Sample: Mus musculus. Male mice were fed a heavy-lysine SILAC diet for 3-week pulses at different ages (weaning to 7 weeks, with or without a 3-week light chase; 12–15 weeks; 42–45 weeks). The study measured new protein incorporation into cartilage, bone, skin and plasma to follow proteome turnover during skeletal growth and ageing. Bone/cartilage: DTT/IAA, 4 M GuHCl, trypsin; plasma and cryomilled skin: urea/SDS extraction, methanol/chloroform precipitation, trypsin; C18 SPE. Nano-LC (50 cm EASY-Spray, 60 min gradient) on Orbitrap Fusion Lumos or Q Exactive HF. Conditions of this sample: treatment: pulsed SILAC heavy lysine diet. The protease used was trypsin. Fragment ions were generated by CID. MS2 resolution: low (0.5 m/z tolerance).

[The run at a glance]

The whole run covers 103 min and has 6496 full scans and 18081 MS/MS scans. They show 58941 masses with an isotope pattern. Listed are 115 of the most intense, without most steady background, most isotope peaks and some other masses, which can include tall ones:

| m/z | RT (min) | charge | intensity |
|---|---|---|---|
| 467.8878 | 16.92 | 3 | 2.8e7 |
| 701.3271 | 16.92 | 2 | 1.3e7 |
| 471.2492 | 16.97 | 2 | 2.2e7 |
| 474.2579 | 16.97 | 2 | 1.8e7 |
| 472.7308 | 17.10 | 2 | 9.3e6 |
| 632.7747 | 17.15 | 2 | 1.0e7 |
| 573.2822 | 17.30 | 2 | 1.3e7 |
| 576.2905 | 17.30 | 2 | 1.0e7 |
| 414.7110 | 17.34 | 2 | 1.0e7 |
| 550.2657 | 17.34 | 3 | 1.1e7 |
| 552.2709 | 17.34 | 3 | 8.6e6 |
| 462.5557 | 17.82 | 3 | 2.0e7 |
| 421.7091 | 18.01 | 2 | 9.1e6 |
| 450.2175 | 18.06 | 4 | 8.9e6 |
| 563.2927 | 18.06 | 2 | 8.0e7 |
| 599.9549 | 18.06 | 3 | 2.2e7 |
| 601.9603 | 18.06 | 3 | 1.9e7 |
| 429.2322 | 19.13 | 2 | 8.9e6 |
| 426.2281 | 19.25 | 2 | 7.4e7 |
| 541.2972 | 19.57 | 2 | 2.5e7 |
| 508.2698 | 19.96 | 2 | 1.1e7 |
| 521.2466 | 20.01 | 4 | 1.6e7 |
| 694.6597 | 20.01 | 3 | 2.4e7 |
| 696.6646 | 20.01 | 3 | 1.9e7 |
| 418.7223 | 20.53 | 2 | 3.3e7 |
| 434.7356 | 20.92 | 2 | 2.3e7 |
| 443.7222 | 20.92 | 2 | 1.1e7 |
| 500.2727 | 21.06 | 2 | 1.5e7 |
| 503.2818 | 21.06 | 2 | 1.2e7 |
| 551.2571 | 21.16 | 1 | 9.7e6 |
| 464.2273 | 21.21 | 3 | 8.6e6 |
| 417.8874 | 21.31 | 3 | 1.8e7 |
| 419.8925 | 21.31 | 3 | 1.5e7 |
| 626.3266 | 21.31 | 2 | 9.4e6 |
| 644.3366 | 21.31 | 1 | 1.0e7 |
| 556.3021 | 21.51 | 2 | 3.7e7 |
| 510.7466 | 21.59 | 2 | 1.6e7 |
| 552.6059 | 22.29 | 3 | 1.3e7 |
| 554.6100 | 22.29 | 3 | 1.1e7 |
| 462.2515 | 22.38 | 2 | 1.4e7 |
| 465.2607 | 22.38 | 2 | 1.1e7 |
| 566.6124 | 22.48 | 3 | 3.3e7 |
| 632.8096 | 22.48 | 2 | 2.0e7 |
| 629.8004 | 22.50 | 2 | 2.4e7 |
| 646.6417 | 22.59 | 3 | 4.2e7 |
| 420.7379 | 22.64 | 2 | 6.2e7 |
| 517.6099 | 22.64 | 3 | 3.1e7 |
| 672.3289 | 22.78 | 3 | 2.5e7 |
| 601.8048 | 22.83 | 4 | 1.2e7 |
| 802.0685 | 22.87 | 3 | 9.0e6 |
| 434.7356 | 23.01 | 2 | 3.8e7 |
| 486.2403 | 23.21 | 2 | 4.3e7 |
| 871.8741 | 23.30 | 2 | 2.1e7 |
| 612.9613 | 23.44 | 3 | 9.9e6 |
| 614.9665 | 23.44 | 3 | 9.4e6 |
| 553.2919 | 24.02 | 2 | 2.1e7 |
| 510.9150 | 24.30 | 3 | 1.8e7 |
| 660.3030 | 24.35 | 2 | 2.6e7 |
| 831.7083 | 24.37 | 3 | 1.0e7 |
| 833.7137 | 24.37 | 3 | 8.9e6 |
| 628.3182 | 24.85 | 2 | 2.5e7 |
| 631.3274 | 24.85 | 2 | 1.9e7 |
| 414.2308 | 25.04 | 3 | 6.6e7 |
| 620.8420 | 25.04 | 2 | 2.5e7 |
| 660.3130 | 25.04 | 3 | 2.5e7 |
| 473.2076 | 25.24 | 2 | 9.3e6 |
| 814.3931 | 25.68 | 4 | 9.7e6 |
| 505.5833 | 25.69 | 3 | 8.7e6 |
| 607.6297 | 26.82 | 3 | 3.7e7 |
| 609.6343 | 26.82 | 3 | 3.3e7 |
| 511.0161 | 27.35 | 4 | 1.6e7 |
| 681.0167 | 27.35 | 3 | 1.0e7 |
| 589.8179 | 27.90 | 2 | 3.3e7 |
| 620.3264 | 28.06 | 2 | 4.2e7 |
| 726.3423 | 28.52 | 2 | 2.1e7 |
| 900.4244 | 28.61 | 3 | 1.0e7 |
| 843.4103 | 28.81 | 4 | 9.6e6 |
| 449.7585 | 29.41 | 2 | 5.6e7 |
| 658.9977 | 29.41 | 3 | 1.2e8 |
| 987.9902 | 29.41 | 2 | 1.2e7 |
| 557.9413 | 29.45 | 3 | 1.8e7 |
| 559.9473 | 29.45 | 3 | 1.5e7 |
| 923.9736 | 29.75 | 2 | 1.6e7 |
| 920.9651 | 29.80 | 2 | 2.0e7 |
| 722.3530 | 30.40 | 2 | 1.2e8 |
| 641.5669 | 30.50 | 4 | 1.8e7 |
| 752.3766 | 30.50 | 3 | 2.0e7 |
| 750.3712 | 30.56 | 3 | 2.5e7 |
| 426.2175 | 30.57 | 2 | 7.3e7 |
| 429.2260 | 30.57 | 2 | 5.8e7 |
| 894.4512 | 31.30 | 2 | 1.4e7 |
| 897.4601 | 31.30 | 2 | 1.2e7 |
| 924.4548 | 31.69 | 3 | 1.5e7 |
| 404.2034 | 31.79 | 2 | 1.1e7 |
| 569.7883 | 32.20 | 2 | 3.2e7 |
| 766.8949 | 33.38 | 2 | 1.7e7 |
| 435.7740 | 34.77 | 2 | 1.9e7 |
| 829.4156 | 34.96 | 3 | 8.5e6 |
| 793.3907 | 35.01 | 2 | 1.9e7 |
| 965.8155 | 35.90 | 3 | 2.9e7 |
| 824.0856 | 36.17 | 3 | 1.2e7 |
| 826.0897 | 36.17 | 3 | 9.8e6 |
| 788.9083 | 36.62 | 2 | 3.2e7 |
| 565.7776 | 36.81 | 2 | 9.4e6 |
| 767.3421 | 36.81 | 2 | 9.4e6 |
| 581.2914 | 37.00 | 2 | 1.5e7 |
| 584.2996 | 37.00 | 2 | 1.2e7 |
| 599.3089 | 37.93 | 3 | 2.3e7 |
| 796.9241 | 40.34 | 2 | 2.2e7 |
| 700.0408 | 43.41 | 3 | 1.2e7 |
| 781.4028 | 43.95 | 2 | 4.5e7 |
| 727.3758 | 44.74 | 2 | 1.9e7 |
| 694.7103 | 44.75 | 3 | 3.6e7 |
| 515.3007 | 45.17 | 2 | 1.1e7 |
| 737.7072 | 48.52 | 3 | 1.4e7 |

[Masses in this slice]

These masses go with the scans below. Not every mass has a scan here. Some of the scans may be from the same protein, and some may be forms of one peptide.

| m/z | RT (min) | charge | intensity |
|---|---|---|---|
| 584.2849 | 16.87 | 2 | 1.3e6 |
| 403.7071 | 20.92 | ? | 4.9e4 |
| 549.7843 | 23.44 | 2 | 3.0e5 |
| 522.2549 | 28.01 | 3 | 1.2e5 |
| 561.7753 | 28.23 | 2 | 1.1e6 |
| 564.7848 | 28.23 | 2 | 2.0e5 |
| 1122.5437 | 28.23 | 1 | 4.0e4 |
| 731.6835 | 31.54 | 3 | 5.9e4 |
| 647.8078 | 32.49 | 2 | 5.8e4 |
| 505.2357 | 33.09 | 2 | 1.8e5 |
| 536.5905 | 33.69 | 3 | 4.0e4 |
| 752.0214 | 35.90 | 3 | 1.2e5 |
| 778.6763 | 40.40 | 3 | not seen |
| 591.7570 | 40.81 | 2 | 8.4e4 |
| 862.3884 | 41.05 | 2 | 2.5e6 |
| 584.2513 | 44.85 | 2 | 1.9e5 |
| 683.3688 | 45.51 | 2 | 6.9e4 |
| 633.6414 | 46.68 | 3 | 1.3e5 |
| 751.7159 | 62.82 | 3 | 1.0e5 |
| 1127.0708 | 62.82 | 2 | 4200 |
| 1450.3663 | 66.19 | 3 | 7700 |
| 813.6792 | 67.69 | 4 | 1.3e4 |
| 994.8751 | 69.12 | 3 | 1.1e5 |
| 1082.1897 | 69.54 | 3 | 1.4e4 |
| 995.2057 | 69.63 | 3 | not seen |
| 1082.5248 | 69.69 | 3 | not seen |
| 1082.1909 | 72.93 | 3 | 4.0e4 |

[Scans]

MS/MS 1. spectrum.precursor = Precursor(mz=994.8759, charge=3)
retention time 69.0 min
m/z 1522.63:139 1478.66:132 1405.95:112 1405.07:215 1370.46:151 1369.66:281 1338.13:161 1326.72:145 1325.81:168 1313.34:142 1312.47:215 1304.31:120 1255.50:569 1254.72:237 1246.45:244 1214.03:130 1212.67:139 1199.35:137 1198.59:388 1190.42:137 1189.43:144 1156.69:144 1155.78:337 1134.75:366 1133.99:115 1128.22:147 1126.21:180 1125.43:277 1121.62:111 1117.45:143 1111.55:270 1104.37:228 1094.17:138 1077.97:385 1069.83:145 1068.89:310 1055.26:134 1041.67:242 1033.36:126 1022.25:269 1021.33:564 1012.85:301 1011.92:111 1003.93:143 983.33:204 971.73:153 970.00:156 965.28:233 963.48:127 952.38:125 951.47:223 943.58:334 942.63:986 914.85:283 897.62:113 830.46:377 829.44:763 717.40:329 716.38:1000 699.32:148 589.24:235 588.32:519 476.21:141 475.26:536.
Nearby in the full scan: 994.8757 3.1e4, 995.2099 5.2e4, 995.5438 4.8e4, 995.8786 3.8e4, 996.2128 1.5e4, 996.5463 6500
Best match: TIEDLKGQILTLTTDNANVLLQIDNAR
ID confidence: 99%
Runners-up: none close
Protein: Keratin, type I cytoskeletal 10 (Krt10, P02535) (or a close relative)
Fragment ions:
475.26 y4+
476.21 y4+ iso1
588.32 y5+
589.24 y5+ iso1
699.32 y6-NH3+
716.38 y6+
717.40 y6+ iso1
829.44 y7+
830.46 y7+ iso1
914.85 b17++
942.63 y8+
943.58 y8+ iso1
971.73 b18++
1021.33 b19++
1041.67 y9+
1077.97 b20++
1111.55 b10+
1155.78 y10+
1156.69 y10+ iso1
1198.59 b22++
1212.67 b11+
1254.72 b23++
1312.47 b24++
1325.81 b12+
1326.72 b12+ iso1
1405.07 b26++

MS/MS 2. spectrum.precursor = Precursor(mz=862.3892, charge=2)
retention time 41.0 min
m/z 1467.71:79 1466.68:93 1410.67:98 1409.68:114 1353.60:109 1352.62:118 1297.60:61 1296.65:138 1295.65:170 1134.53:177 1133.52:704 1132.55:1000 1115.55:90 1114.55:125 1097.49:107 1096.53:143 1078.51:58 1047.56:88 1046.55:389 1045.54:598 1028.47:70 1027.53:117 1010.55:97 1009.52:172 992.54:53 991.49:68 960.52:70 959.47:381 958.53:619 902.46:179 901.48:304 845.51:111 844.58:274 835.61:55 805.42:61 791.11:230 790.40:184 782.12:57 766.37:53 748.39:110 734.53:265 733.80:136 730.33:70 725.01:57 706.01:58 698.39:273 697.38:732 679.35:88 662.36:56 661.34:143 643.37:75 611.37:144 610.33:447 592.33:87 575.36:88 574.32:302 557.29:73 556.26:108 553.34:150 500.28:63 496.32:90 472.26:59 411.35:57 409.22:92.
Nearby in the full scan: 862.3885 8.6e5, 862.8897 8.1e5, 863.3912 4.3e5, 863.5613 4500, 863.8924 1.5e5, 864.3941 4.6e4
Best match: GSLGGGYSSGGFSGGSFSR
ID confidence: 99%
Runners-up: none close
Protein: Keratin, type I cytoskeletal 10 (Krt10, P02535) (or a close relative)
Fragment ions:
409.22 y3+
411.35 b6-H2O+
496.32 y4+
553.34 y5+
574.32 b7-H2O+
575.36 b7-H2O+ iso1
592.33 b7+
610.33 y6+
611.37 y6+ iso1
661.34 b8-H2O+
679.35 b8+
697.38 y7+
698.39 y7+ iso1
725.01 y16-H2O++
733.80 y16++
748.39 b9-H2O+
766.37 b9+
790.40 y17++
805.42 b10-H2O+
844.58 y8+
845.51 y8+ iso1
901.48 y9+
902.46 y9+ iso1
958.53 y10+
959.47 y10+ iso1
1009.52 b12-H2O+
1010.55 b12-H2O+ iso1
1027.53 b12+
1045.54 y11+
1046.55 y11+ iso1
1096.53 b13-H2O+
1097.49 b13-H2O+ iso1
1114.55 b13+
1132.55 y12+
1133.52 y12+ iso1
1295.65 y13+
1296.65 y13+ iso1
1352.62 y14+
1353.60 y14+ iso1
1409.68 y15+
1410.67 y15+ iso1
1466.68 y16+
1467.71 y16+ iso1

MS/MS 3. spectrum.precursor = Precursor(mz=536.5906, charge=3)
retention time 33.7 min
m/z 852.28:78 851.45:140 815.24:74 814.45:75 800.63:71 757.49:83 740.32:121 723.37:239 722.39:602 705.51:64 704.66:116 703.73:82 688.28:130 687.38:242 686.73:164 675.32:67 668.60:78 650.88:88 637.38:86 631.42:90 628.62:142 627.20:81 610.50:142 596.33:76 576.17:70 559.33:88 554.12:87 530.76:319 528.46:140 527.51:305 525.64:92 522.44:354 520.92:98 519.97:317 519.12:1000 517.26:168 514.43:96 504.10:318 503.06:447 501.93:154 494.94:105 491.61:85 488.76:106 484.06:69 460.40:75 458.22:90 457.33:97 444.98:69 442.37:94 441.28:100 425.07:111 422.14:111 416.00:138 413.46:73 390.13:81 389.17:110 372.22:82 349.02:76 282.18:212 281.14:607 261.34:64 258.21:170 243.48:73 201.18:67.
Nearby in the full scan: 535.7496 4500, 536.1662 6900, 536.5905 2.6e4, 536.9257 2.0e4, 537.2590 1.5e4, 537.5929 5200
Best match: no confident match

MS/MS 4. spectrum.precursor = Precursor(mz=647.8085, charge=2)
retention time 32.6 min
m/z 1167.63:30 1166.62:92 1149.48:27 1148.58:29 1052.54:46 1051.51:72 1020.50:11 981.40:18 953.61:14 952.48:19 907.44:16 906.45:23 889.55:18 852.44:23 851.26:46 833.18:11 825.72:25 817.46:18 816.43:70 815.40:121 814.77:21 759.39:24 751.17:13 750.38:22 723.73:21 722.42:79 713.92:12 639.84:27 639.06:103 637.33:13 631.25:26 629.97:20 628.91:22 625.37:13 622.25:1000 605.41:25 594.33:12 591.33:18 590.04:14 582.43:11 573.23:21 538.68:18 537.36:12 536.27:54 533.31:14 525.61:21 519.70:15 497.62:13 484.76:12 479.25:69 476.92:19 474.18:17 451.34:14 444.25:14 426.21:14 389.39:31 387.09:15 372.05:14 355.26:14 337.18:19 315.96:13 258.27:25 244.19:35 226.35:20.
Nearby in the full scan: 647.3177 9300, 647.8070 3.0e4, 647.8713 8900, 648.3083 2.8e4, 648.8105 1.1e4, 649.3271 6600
Best match: KDAEEWFNQK
ID confidence: 99%
Runners-up: none close
Protein: Keratin, type I cytoskeletal 10 (Krt10, P02535) (or a close relative)
Fragment ions:
244.19 b2+
258.27 y2-NH3+
389.39 y3+
536.27 y4+
537.36 y4+ iso1
573.23 b5+
639.06 parent-H2O++
722.42 y5+
759.39 b6+
906.45 b7+
907.44 b7+ iso1
1051.51 y8+
1052.54 y8+ iso1
1166.62 y9+
1167.63 y9+ iso1

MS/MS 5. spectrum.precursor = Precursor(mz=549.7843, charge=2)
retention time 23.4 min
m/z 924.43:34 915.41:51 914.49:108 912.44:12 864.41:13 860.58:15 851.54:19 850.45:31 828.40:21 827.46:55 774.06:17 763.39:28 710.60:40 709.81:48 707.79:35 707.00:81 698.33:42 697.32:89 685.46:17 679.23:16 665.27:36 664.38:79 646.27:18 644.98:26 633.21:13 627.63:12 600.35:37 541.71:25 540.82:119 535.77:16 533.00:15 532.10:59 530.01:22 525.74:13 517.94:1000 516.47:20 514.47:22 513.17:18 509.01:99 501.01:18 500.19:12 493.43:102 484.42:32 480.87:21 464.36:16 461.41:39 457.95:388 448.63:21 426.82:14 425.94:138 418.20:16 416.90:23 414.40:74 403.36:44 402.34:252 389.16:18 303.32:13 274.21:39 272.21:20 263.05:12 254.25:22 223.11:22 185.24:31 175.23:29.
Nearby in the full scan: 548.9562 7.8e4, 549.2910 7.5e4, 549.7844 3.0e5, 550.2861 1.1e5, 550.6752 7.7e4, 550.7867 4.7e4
Best match: LASYM(ox)DKVR
ID confidence: 99%
Runners-up: none close
Protein: Keratin, type I cytoskeletal 10 (Krt10, P02535) (or a close relative)
Fragment ions:
175.23 y1+
185.24 b2+
254.25 b3-H2O+
272.21 b3+
274.21 y2+
402.34 y3+
403.36 y3+ iso1
414.40 y6++
457.95 y7++
493.43 y8++
540.82 parent-H2O++
664.38 y5+
665.27 y5+ iso1
697.32 b6+
698.33 b6+ iso1
827.46 y6+
828.40 y6+ iso1
914.49 y7+
915.41 y7+ iso1
924.43 b8+

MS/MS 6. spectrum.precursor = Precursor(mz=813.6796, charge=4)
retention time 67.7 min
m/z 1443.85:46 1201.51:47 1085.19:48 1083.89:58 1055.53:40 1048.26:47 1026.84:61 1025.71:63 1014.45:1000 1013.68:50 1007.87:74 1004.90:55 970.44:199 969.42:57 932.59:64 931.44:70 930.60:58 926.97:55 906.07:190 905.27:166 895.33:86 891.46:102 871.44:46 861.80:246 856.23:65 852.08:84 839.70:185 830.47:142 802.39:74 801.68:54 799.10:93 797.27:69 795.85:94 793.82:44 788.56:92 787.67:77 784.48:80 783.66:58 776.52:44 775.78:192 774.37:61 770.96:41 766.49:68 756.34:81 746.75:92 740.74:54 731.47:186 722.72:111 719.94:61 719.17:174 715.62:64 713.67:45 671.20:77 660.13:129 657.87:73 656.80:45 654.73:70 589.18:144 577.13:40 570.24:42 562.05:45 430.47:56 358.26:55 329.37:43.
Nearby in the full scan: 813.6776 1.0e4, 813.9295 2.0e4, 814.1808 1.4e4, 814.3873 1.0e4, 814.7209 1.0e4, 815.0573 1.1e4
Best match: VLDELTLSKSDLEMQIESLNEELAYLKK
ID confidence: 99%
Runners-up: none close
Protein: Keratin, type I cytoskeletal 10 (Krt10, P02535) (or a close relative)
Fragment ions:
570.24 b5+
657.87 b12++
671.20 b6+
719.17 y12++
722.72 b13++ or y18+++
775.78 y13++
784.48 b7+
830.47 y14-H2O++
839.70 y14++
852.08 b15++
871.44 b8+
905.27 y15++
1201.51 b11+
1443.85 b13+

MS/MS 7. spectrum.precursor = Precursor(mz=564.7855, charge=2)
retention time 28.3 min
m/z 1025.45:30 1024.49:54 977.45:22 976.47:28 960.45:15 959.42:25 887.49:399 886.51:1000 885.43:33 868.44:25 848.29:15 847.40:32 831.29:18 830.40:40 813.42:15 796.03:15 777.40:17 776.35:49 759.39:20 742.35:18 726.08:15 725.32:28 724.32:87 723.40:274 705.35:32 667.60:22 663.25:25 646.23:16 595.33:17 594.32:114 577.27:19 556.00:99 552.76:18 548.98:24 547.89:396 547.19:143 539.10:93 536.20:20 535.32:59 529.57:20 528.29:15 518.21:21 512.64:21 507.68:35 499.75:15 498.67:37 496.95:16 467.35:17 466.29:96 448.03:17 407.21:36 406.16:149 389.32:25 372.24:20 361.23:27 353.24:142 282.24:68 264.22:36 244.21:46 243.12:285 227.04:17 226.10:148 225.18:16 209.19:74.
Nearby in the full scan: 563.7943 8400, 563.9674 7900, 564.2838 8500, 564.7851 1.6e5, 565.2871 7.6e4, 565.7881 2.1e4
Best match: NQYEQLAEK(+6)
ID confidence: 99%
Runners-up: none close
Protein: Keratin, type I cytoskeletal 10 (Krt10, P02535) (or a close relative)
Fragment ions:
226.10 b2-NH3+
243.12 b2+
264.22 y2-H2O+
282.24 y2+
353.24 y3+
406.16 b3+
407.21 b3+ iso1
466.29 y4+
467.35 y4+ iso1
518.21 b4-NH3+
535.32 b4+
536.20 b4+ iso1
556.00 parent-H2O++
594.32 y5+
595.33 y5+ iso1
663.25 b5+
705.35 y6-H2O+
723.40 y6+
724.32 y6+ iso1
776.35 b6+
777.40 b6+ iso1
830.40 b7-NH3+
831.29 b7-NH3+ iso1
847.40 b7+
848.29 b7+ iso1
868.44 y7-H2O+
886.51 y7+
887.49 y7+ iso1
959.42 b8-NH3+
960.45 b8-NH3+ iso1
976.47 b8+
977.45 b8+ iso1

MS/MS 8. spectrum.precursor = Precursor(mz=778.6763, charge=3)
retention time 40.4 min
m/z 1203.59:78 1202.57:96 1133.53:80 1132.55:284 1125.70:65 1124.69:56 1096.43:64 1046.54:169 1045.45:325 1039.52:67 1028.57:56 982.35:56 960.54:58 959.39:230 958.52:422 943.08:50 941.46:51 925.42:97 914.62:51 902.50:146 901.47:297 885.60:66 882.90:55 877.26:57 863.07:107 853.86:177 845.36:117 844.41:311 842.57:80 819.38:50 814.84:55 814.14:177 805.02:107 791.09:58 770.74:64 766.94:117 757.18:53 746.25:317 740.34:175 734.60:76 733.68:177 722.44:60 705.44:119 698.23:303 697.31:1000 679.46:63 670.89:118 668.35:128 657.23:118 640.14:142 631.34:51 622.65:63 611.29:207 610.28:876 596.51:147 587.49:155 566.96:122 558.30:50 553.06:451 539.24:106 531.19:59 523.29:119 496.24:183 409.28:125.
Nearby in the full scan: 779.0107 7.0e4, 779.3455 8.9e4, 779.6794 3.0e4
Best match: VSSTRGS(ph)LGGGYSSGGFSGGSFSR
ID confidence: 50%
Runners-up: VS(ph)STRGSLGGGYSSGGFSGGSFSR, 20%; VSS(ph)TRGSLGGGYSSGGFSGGSFSR, 15%; anything else, 15%
Same sequence; the site is what is uncertain.
Protein: Keratin, type I cytoskeletal 10 (Krt10, P02535) (or a close relative)
Fragment ions (first sequence):
409.28 y3+
496.24 y4+
523.29 y11++
531.19 b5+
553.06 b12-H3PO4++
566.96 y12++
596.51 b13-H3PO4++
610.28 y6+
611.29 y6+ iso1
697.31 y7+
698.23 y7+ iso1
705.44 y15++
733.68 y16++
746.25 parent-H3PO4+++
814.14 b18-H3PO4++
819.38 b17++
842.57 b19-H3PO4++
844.41 y8+
845.36 y8+ iso1
853.86 b18-H2O++ or y19-H3PO4++
863.07 b18++
901.47 y9+
914.62 b21-H3PO4++
925.42 b9+
958.52 y10+
959.39 y10+ iso1
982.35 b10+
1039.52 b11+
1045.45 y11+
1046.54 y11+ iso1
1132.55 y12+
1133.53 y12+ iso1
1202.57 b12+
1203.59 b12+ iso1

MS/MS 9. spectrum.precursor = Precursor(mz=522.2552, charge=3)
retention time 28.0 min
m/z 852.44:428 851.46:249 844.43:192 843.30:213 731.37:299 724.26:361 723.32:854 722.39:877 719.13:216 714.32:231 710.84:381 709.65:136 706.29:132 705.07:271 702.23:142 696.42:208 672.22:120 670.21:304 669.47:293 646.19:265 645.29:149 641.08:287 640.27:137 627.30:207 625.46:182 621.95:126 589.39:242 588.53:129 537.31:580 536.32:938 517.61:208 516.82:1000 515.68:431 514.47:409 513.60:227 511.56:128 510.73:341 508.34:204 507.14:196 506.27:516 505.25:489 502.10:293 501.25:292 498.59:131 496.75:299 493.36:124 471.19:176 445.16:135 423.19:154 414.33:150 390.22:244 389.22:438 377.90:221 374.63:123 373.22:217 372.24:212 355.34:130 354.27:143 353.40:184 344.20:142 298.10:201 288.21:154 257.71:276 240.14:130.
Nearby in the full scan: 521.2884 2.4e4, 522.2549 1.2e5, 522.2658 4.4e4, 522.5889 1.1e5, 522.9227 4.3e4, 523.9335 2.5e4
Against scan 4, the neutral mass is about 270.14 Da heavier. The peaks in common include scan 4's y3+, y4+ and y5+.
Best match: NRKDAEEWFNQK
ID confidence: 99%
Runners-up: none close
Protein: Keratin, type I cytoskeletal 10 (Krt10, P02535) (or a close relative)
Fragment ions:
257.71 b4++
372.24 y3-NH3+
389.22 y3+
506.27 b8-H2O++
536.32 y4+
696.42 b6-H2O+
714.32 b6+
722.39 y5+
851.46 y6+

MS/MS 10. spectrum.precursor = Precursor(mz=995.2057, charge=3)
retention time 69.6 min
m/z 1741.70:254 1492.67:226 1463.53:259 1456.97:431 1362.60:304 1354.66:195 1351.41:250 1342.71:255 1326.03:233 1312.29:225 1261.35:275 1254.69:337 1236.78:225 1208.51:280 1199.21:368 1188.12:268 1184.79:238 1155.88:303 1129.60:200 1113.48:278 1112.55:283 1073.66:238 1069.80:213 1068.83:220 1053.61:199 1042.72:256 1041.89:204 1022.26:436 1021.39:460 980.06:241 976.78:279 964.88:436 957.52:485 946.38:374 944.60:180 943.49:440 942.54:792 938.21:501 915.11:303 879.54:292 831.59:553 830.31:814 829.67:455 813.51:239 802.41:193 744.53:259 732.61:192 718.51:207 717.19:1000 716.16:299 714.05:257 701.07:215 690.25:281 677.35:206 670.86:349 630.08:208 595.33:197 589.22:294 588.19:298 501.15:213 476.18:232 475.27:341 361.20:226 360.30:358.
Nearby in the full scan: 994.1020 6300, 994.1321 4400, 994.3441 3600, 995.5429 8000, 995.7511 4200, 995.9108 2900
Best match: TIEDLKGQ(deam)ILTLTTDNANVLLQIDNAR
ID confidence: 35%
Runners-up: TIEDLKGQILTLTTDN(deam)ANVLLQIDNAR, 20%; TIEDLKGQILTLTTDNANVLLQIDN(deam)AR, 15%; anything else, 30%
Same sequence; the site is what is uncertain.
Protein: Keratin, type I cytoskeletal 10 (Krt10, P02535) (or a close relative), if the peptide is right
Fragment ions (first sequence):
360.30 y3+
475.27 y4+
588.19 y5+
670.86 y12++
716.16 y6+
813.51 b15-H2O++
829.67 y15++ or y7+
879.54 b16++
915.11 b17++
942.54 y8+
943.49 y8+ iso1
1021.39 b19++
1041.89 y9+
1112.55 b10+
1155.88 y10+

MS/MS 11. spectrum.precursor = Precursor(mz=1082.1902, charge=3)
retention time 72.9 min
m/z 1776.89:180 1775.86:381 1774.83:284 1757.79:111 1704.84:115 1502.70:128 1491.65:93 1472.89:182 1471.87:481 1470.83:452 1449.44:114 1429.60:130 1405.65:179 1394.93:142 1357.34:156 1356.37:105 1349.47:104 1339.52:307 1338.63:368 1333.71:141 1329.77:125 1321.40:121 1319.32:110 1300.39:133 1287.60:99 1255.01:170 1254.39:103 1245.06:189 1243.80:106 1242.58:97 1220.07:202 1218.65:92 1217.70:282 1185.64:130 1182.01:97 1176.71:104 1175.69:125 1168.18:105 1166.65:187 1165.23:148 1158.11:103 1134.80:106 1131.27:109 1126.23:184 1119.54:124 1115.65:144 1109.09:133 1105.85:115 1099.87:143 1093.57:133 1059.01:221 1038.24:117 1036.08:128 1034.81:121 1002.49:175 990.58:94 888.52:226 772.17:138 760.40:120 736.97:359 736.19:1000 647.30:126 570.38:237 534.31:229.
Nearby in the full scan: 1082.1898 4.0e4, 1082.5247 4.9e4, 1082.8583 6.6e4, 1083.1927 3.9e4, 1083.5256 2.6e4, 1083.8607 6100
Best match: DLQNVSTGDVNVEM(ox)NAAPGVDLTQLLNNMR
ID confidence: 90%
Runners-up: none close
Protein: Keratin, type I cytoskeletal 10 (Krt10, P02535) (or a close relative)
Fragment ions:
534.31 y4+
570.38 b5+
647.30 y5+
736.19 y13++
760.40 y6+
888.52 y7+
1119.54 b22-H2O++
1158.11 y21++
1217.70 y10+
1218.65 y10+ iso1
1242.58 b12+
1338.63 y25++
1356.37 b26++
1470.83 y13+
1471.87 y13+ iso1
1774.83 b17+
1775.86 b17+ iso1

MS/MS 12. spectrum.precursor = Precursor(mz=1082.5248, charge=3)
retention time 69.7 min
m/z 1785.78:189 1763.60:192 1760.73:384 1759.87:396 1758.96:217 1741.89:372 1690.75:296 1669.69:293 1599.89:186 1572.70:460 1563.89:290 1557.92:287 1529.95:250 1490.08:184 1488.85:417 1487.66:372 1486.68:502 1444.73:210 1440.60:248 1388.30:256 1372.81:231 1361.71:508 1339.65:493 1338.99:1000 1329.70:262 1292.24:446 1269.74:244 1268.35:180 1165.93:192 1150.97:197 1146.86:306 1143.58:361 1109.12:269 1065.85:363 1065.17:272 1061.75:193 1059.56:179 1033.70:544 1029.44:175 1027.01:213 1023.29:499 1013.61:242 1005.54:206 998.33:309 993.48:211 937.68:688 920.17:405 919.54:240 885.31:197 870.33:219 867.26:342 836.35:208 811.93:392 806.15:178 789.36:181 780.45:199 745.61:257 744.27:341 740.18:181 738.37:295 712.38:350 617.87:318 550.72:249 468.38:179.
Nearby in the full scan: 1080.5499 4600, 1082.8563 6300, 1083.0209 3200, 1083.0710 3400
Best match: DLQNVSTGDVNVEMNAAPGVDLTQLLNNM(ox)R with an M+1 precursor
ID confidence: 60%
Runners-up: anything else, 40%
Protein: Keratin, type I cytoskeletal 10 (Krt10, P02535) (or a close relative), if the peptide is right
Fragment ions:
806.15 y15-H2O++
919.54 b18-H2O++
937.68 y17++
1005.54 y8+
1029.44 b10+
1143.58 b11+
1444.73 y27++
1486.68 y13+
1487.66 y13+ iso1
1557.92 y14+
1669.69 b16-H2O+
1758.96 b17+

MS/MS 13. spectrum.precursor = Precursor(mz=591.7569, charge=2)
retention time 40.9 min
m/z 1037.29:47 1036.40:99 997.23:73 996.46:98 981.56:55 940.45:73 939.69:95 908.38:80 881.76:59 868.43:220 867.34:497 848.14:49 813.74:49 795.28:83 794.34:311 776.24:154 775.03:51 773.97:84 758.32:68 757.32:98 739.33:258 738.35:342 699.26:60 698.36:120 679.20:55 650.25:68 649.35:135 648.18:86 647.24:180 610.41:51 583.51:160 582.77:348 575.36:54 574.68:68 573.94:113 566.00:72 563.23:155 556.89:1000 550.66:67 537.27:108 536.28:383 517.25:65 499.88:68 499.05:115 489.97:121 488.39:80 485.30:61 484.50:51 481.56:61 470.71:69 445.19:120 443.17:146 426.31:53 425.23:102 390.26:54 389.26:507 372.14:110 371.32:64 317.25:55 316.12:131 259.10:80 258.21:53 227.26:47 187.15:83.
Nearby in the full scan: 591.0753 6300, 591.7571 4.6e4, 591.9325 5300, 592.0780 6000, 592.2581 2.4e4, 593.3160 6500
Compared with scan 4, the neutral mass is about 112.10 Da lighter. Recurring here: scan 4's y3+ and y4+. Moved by the same mass: scan 4's b6+ to 647.24 (b5+ here), b7+ to 794.34 (b6+ here).
Best match: DAEEW(ox)FNQK
ID confidence: 90%
Runners-up: none close
Protein: Keratin, type I cytoskeletal 10 (Krt10, P02535) (or a close relative)
Fragment ions:
187.15 b2+
258.21 y2-NH3+
316.12 b3+
372.14 y3-NH3+
389.26 y3+
390.26 y3+ iso1
425.23 y6-H2O++
445.19 b4+
536.28 y4+
537.27 y4+ iso1
582.77 parent-H2O++
647.24 b5+
648.18 b5+ iso1
738.35 y5+
776.24 b6-H2O+
794.34 b6+
795.28 b6+ iso1
867.34 y6+
868.43 y6+ iso1
908.38 b7+
996.46 y7+
1036.40 b8+
1037.29 b8+ iso1

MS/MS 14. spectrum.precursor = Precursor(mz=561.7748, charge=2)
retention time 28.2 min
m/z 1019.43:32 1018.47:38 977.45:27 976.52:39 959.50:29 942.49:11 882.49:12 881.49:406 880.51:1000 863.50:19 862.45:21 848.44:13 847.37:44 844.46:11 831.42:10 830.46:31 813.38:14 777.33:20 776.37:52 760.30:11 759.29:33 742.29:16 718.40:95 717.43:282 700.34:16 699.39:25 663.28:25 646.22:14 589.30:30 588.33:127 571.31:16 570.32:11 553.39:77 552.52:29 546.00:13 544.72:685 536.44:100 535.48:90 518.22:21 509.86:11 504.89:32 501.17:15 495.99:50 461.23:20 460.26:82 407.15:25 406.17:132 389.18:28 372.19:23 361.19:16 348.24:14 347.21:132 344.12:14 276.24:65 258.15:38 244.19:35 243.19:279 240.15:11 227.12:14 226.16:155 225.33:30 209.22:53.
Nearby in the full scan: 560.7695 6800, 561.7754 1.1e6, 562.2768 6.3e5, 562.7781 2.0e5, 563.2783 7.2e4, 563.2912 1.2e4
Against scan 7, this peptide measures about 6.02 Da lighter. The peaks in common include that scan's b2+, b3+, b5+, b6+, b7+ and b8+. Moved by the same mass: that scan's y2+ to 276.24, y3+ to 347.21, y4+ to 460.26, y5+ to 588.33, y6+ to 717.43.
Best match: NQYEQLAEK
ID confidence: 99%
Runners-up: none close
Protein: Keratin, type I cytoskeletal 10 (Krt10, P02535) (or a close relative)
Fragment ions:
226.16 b2-NH3+
243.19 b2+
258.15 y2-H2O+
276.24 y2+
347.21 y3+
389.18 b3-NH3+
406.17 b3+
407.15 b3+ iso1
460.26 y4+
461.23 y4+ iso1
504.89 y8++
518.22 b4-NH3+
588.33 y5+
589.30 y5+ iso1
663.28 b5+
699.39 y6-H2O+
717.43 y6+
718.40 y6+ iso1
759.29 b6-NH3+
760.30 b6-NH3+ iso1
776.37 b6+
777.33 b6+ iso1
830.46 b7-NH3+
831.42 b7-NH3+ iso1
847.37 b7+
848.44 b7+ iso1
862.45 y7-H2O+
880.51 y7+
881.49 y7+ iso1
959.50 b8-NH3+
976.52 b8+
977.45 b8+ iso1

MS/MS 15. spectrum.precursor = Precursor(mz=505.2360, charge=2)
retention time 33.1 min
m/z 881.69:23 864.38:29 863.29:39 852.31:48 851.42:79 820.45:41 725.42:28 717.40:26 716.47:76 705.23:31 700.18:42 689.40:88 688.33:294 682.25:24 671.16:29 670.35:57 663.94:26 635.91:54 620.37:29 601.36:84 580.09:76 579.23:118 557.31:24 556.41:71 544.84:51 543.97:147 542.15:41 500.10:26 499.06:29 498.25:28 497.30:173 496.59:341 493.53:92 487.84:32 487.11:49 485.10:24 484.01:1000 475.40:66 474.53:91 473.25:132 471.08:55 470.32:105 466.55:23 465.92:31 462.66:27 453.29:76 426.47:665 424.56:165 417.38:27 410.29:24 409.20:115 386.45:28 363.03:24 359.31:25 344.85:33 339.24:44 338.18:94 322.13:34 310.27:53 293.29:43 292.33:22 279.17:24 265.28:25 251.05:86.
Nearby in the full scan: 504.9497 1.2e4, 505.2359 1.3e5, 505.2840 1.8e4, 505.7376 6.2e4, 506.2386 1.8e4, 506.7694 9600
Best match: (carb)-DYSKYYK
ID confidence: 85%
Runners-up: anything else, 15%
Protein: Keratin, type I cytoskeletal 10 (Krt10, P02535) (or a close relative)
Fragment ions:
310.27 y2+
322.13 b2+
409.20 b3+
410.29 b3+ iso1
426.47 y6++
473.25 y3+
496.59 parent-H2O++
601.36 y4+
670.35 y5-H2O+
671.16 y5-H2O+ iso1
682.25 b5-H2O+
688.33 y5+
689.40 y5+ iso1
851.42 y6+
852.31 y6+ iso1
863.29 b6+

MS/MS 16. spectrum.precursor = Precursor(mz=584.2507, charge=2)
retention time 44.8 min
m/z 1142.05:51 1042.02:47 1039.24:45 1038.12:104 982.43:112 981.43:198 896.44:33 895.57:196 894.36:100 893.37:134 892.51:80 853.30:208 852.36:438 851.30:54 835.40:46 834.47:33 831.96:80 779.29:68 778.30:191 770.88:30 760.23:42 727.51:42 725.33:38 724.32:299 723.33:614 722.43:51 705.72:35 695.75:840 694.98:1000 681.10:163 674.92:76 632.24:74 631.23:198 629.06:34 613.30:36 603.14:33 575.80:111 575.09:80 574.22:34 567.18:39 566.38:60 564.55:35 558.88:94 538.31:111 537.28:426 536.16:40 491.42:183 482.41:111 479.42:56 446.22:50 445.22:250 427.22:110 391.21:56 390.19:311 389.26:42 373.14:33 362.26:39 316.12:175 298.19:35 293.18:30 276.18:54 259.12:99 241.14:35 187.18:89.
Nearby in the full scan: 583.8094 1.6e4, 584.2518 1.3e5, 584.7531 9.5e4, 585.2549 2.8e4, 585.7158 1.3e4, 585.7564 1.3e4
Against scan 13, the neutral mass is about 15.01 Da lighter. Shared peaks include scan 13's b2+, b3+ and b4+. Moved by the same mass: that scan's y5+ to 723.33, y6+ to 852.36, y7+ to 981.43.
Best match: DAEEWFNQ(deam)K
ID confidence: 95%
Runners-up: none close
Protein: Keratin, type I cytoskeletal 10 (Krt10, P02535) (or a close relative)
Fragment ions:
187.18 b2+
259.12 y2-NH3+
276.18 y2+
298.19 b3-H2O+
316.12 b3+
362.26 y5++
373.14 y3-NH3+
390.19 y3+
391.21 y3+ iso1
445.22 b4+
446.22 b4+ iso1
482.41 y7-H2O++
491.42 y7++
537.28 y4+
538.31 y4+ iso1
575.09 parent-H2O++
613.30 b5-H2O+
631.23 b5+
632.24 b5+ iso1
723.33 y5+
724.32 y5+ iso1
760.23 b6-H2O+
778.30 b6+
779.29 b6+ iso1
834.47 y6-H2O+
835.40 y6-NH3+
852.36 y6+
853.30 y6+ iso1
981.43 y7+
982.43 y7+ iso1

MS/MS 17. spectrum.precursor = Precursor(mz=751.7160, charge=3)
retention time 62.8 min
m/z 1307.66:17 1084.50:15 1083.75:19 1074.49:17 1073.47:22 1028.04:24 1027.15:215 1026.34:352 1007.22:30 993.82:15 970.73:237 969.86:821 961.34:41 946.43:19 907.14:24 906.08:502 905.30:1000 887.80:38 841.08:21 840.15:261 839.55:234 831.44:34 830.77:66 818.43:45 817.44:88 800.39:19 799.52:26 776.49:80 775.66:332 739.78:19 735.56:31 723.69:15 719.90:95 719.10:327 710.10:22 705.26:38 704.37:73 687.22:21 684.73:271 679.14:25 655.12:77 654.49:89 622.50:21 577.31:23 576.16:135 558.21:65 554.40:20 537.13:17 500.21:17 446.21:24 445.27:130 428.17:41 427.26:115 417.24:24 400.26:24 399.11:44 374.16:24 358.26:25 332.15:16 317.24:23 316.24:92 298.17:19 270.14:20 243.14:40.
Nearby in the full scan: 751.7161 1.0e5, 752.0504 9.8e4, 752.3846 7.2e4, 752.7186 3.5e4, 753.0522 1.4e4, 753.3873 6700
Compared with scan 6, this peptide measures about 998.56 Da lighter. Recurring here: that scan's y12++, y13++, y14++ and y15++. Moved by the same mass: that scan's b13+ to 445.27 (b4+ here).
Best match: SDLEMQIESLNEELAYLKK
ID confidence: 99%
Runners-up: none close
Protein: Keratin, type I cytoskeletal 10 (Krt10, P02535) (or a close relative)
Fragment ions:
316.24 b3+
417.24 a4+
427.26 b4-H2O+
428.17 b4-H2O+ iso1
445.27 b4+
446.21 b4+ iso1
554.40 y9++
558.21 b5-H2O+
576.16 b5+
577.31 b5+ iso1
622.50 y5+
654.49 y11++
684.73 y17+++
704.37 b6+
705.26 b6+ iso1
710.10 y12-H2O++
719.10 y12++
735.56 y6+
775.66 y13++
799.52 b7-H2O+
817.44 b7+
818.43 b7+ iso1
839.55 y14++
905.30 y15++
946.43 b8+
969.86 y16++
1026.34 y17++

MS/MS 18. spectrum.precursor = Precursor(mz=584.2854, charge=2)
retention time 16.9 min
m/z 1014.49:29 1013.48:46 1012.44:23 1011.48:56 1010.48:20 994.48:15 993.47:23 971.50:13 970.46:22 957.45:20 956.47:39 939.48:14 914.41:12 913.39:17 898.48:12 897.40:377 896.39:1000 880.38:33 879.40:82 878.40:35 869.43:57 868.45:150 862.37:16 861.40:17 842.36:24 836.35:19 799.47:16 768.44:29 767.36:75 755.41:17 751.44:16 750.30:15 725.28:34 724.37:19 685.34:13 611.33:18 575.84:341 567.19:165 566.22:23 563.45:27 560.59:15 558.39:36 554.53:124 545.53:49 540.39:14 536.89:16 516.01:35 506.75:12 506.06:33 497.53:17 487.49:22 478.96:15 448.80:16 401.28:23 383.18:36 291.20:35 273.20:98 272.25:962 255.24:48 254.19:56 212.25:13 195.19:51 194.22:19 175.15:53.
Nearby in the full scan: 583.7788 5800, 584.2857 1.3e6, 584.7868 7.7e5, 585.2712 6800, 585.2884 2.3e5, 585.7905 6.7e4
Best match: HGNSSQREPR
ID confidence: 99%
Runners-up: none close
Protein: Keratin, type I cytoskeletal 10 (Krt10, P02535) (or a close relative)
Fragment ions:
175.15 y1+
195.19 b2+
254.19 y2-H2O+
272.25 y2+
291.20 b3-H2O+
383.18 y3-H2O+
401.28 y3+
487.49 y8++
516.01 y9++
767.36 b7+
768.44 b7+ iso1
842.36 y7-NH3+
868.45 a8+
878.40 b8-H2O+
879.40 b8-NH3+
880.38 b8-NH3+ iso1
896.39 b8+
897.40 b8+ iso1
956.47 y8-NH3+
957.45 y8-NH3+ iso1
993.47 b9+
994.48 b9+ iso1
1013.48 y9-NH3+
1014.49 y9-NH3+ iso1

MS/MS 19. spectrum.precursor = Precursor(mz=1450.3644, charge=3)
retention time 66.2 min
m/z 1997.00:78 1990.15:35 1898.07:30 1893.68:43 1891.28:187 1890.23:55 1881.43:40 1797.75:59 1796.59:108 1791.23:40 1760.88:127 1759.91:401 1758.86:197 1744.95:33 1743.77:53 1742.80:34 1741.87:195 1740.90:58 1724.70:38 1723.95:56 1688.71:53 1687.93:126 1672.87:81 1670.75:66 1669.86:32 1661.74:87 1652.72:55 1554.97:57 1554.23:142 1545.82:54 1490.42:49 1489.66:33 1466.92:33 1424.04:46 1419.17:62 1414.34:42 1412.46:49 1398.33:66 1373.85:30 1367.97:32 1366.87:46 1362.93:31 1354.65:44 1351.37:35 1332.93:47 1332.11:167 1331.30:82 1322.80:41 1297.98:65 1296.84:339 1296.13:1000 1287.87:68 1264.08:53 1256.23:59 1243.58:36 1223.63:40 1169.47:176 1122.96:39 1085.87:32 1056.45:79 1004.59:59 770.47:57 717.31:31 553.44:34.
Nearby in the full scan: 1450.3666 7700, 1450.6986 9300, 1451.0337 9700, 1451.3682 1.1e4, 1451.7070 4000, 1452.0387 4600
Best match: DLQNVSTGDVNVEMNAAPGVDLTQLLN(deam)NM(ox)RNQYEQLAEK
ID confidence: 25%
Runners-up: DLQNVSTGDVNVEMNAAPGVDLTQ(deam)LLNNM(ox)RNQYEQLAEK, 20%; DLQNVSTGDVNVEMN(deam)AAPGVDLTQLLNNM(ox)RNQYEQLAEK, 10%; DLQNVSTGDVNVEMNAAPGVDLTQLLNN(deam)M(ox)RNQYEQLAEK, 10%; anything else, 35%
Same sequence; the site is what is uncertain.
Protein: Keratin, type I cytoskeletal 10 (Krt10, P02535) (or a close relative), if the peptide is right
Fragment ions (first sequence):
717.31 y6+
770.47 y12++
1169.47 y19++
1296.13 y22++
1332.11 y23++ or y36+++
1354.65 b13-NH3+
1489.66 y26++
1554.23 y27++
1669.86 b16-H2O+
1670.75 b16-NH3+
1687.93 b16+
1740.90 b17-H2O+
1741.87 b17-NH3+
1742.80 b17-NH3+ iso1
1758.86 b17+
1796.59 y32++
1997.00 y36++

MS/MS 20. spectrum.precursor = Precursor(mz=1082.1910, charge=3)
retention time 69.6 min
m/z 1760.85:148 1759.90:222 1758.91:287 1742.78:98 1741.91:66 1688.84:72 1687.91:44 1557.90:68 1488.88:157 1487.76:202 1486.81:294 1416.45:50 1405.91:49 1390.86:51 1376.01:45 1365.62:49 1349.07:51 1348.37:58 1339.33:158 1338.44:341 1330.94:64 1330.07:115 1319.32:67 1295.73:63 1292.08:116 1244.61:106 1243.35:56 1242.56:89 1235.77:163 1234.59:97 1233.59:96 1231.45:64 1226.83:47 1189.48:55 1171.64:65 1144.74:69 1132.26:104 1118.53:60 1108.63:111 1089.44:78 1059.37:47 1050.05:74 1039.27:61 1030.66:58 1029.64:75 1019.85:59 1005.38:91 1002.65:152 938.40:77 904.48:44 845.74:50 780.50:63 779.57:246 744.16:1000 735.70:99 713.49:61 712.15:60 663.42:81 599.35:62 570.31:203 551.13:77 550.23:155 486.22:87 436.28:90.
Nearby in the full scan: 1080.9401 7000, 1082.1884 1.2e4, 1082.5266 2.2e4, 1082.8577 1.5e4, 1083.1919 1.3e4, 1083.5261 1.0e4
The same precursor as scan 11, but 3 min earlier. A modification may sit on another residue here, which would move the fragments between the two sites. Recurring here: scan 11's b5+, b12+ and y25++.
Best match: DLQNVSTGDVNVEMNAAPGVDLTQLLNNM(ox)R
ID confidence: 90%
Runners-up: none close
Protein: Keratin, type I cytoskeletal 10 (Krt10, P02535) (or a close relative)
Fragment ions:
436.28 y3+
550.23 y4+
570.31 b5+
663.42 y5+
744.16 y13++
779.57 y14++
904.48 y7+
1005.38 y8+
1029.64 b10+
1030.66 b10+ iso1
1108.63 y20++
1118.53 y9+
1233.59 y10+
1242.56 b12+
1292.08 b25++
1338.44 y25++
1348.37 b26++
1486.81 y13+
1487.76 y13+ iso1
1557.90 y14+
1687.91 b16+
1742.78 y16+
1758.91 b17+
1759.90 b17+ iso1

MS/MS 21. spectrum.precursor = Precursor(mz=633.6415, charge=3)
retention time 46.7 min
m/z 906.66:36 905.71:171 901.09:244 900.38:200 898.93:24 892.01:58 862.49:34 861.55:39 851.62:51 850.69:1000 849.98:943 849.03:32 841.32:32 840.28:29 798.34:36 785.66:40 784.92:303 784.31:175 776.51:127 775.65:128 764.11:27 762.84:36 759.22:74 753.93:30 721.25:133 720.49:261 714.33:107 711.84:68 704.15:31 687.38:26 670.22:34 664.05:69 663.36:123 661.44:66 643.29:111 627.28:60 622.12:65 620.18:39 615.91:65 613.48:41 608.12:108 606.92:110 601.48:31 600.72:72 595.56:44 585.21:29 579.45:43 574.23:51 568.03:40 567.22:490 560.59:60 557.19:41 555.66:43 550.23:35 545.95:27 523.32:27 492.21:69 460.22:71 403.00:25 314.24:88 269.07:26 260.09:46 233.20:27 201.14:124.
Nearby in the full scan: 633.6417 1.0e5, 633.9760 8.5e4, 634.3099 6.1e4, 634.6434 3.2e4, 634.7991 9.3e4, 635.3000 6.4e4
Best match: VTMQNLNDRLASYMDK
ID confidence: 99%
Runners-up: none close
Protein: Keratin, type I cytoskeletal 10 (Krt10, P02535) (or a close relative)
Fragment ions:
201.14 b2+
314.24 b3-H2O+
460.22 b4+
567.22 y14+++
574.23 b5+
606.92 y10++
643.29 y5+
663.36 y11++ or b12-H2O++
687.38 b6+
714.33 y6+
720.49 y12++
753.93 b13++
775.65 y13-H2O++
784.31 y13++ or b7-NH3+
849.98 y14++
900.38 y15++

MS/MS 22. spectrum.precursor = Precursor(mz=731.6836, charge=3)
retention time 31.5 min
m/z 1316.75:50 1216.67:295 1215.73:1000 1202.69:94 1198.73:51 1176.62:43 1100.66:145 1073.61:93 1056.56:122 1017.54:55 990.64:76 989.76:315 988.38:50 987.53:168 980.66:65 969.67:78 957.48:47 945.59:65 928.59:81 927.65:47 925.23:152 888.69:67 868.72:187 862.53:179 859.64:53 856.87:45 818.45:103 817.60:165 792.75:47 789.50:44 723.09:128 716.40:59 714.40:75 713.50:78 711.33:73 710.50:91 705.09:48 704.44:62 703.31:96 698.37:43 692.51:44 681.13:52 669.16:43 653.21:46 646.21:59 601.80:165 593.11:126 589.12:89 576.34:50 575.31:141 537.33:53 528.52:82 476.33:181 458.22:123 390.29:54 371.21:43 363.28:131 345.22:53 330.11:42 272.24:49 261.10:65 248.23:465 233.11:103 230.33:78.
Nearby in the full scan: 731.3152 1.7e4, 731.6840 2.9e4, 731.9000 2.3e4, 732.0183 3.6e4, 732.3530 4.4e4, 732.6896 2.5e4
Best match: SKELTTEIDSNIEQM(ox)SSHK
ID confidence: 99%
Runners-up: none close
Protein: Keratin, type I cytoskeletal 10 (Krt10, P02535) (or a close relative)
Fragment ions:
345.22 b3+
371.21 y3+
458.22 y4+ or b4+
589.12 y10++
646.21 y11++
703.31 y12++
789.50 b7+
862.53 y7+
868.72 y15++ or b15++
925.23 y16++
957.48 y8-H2O+
989.76 y17++
1017.54 b9+
1176.62 y10+

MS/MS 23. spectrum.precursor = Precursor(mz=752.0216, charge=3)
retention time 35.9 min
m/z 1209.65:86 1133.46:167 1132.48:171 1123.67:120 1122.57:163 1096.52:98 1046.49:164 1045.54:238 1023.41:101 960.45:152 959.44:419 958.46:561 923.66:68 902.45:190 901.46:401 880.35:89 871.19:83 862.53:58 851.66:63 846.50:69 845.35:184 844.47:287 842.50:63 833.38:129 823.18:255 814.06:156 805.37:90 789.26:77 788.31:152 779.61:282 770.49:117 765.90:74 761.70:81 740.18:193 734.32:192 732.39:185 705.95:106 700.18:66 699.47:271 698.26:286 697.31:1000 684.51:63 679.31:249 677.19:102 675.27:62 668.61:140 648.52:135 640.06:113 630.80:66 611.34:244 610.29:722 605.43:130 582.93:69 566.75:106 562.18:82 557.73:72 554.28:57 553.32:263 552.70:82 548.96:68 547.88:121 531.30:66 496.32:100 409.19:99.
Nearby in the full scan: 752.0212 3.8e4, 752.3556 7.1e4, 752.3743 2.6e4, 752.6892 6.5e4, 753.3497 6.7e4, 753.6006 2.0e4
Against scan 2, this peptide measures about 530.28 Da heavier. Recurring here: that scan's y5+, y6+, y7+, y8+, y9+, y10+, y11+ and y12+. Moved by the same mass: scan 2's b7+ to 1122.57 (b12+ here), b8+ to 1209.65 (b13+ here).
Best match: VSSTRGSLGGGYSSGGFSGGSFSR
ID confidence: 99%
Runners-up: none close
Protein: Keratin, type I cytoskeletal 10 (Krt10, P02535) (or a close relative)
Fragment ions:
409.19 y3+
496.32 y4+
531.30 b5+
553.32 y5+
554.28 y5+ iso1
557.73 y12-H2O++
566.75 y12++
605.43 b13++
610.29 y6+
611.34 y6+ iso1
648.52 y13++
675.27 b7+
677.19 b15++ or y14++
679.31 y7-H2O+
697.31 y7+
698.26 y7+ iso1
705.95 b16++
770.49 b17-H2O++ or b8-H2O+
779.61 b17++
814.06 b18-H2O++
823.18 b18++
842.50 b19-H2O++
844.47 y8+
845.35 y8+ iso1
851.66 b19++
862.53 y19++
901.46 y9+
923.66 b21++
958.46 y10+
1045.54 y11+
1046.49 y11+ iso1
1122.57 b12+
1123.67 b12+ iso1
1132.48 y12+
1209.65 b13+

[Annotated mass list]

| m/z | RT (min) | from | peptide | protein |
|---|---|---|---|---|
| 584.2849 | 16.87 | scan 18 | HGNSSQREPR | Krt10 (or a close relative) |
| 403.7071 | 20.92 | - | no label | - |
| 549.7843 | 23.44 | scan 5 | LASYM(ox)DKVR | Krt10 (or a close relative) |
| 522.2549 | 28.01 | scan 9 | NRKDAEEWFNQK | Krt10 (or a close relative) |
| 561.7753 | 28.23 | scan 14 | NQYEQLAEK | Krt10 (or a close relative) |
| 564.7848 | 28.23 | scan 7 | NQYEQLAEK(+6) | Krt10 (or a close relative) |
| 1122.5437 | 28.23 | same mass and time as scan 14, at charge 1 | NQYEQLAEK | Krt10 (or a close relative) |
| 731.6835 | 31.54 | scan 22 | SKELTTEIDSNIEQM(ox)SSHK | Krt10 (or a close relative) |
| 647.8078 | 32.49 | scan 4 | KDAEEWFNQK | Krt10 (or a close relative) |
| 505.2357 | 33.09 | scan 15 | (carb)-DYSKYYK | Krt10 (or a close relative) |
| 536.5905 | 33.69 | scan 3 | no label | - |
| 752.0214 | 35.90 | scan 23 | VSSTRGSLGGGYSSGGFSGGSFSR | Krt10 (or a close relative) |
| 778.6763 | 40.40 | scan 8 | VSSTRGS(ph)LGGGYSSGGFSGGSFSR (site uncertain) | Krt10 (or a close relative) |
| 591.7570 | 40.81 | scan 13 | DAEEW(ox)FNQK | Krt10 (or a close relative) |
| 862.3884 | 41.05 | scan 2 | GSLGGGYSSGGFSGGSFSR | Krt10 (or a close relative) |
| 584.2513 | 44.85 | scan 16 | DAEEWFNQ(deam)K | Krt10 (or a close relative) |
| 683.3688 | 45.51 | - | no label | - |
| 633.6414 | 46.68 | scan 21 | VTMQNLNDRLASYMDK | Krt10 (or a close relative) |
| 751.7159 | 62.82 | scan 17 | SDLEMQIESLNEELAYLKK | Krt10 (or a close relative) |
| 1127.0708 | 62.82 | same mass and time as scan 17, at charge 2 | SDLEMQIESLNEELAYLKK | Krt10 (or a close relative) |
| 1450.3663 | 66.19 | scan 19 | DLQNVSTGDVNVEMNAAPGVDLTQLLN(deam)NM(ox)RNQYEQLAEK (only a guess) | Krt10 (or a close relative), if the peptide is right |
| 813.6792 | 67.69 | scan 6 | VLDELTLSKSDLEMQIESLNEELAYLKK | Krt10 (or a close relative) |
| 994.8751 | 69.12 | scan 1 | TIEDLKGQILTLTTDNANVLLQIDNAR | Krt10 (or a close relative) |
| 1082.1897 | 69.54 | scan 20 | DLQNVSTGDVNVEMNAAPGVDLTQLLNNM(ox)R | Krt10 (or a close relative) |
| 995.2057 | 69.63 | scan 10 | TIEDLKGQ(deam)ILTLTTDNANVLLQIDNAR (only a guess) | Krt10 (or a close relative), if the peptide is right |
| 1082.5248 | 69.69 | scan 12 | DLQNVSTGDVNVEMNAAPGVDLTQLLNNM(ox)R with an M+1 precursor (uncertain) | Krt10 (or a close relative), if the peptide is right |
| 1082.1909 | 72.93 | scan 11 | DLQNVSTGDVNVEM(ox)NAAPGVDLTQLLNNMR | Krt10 (or a close relative) |

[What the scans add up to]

- Scans 1, 2, 4, 5, 6, 7, 8, 9, 11, 13, 14, 15, 16, 17, 18, 20, 21, 22 and 23: 15 peptides of Keratin, type I cytoskeletal 10 (Krt10, P02535). These scans cover residues 28-51, 146-163, 183-226, 256-283 and 291-360 of its 570 residues. Scans 10, 12 and 19 may belong here too.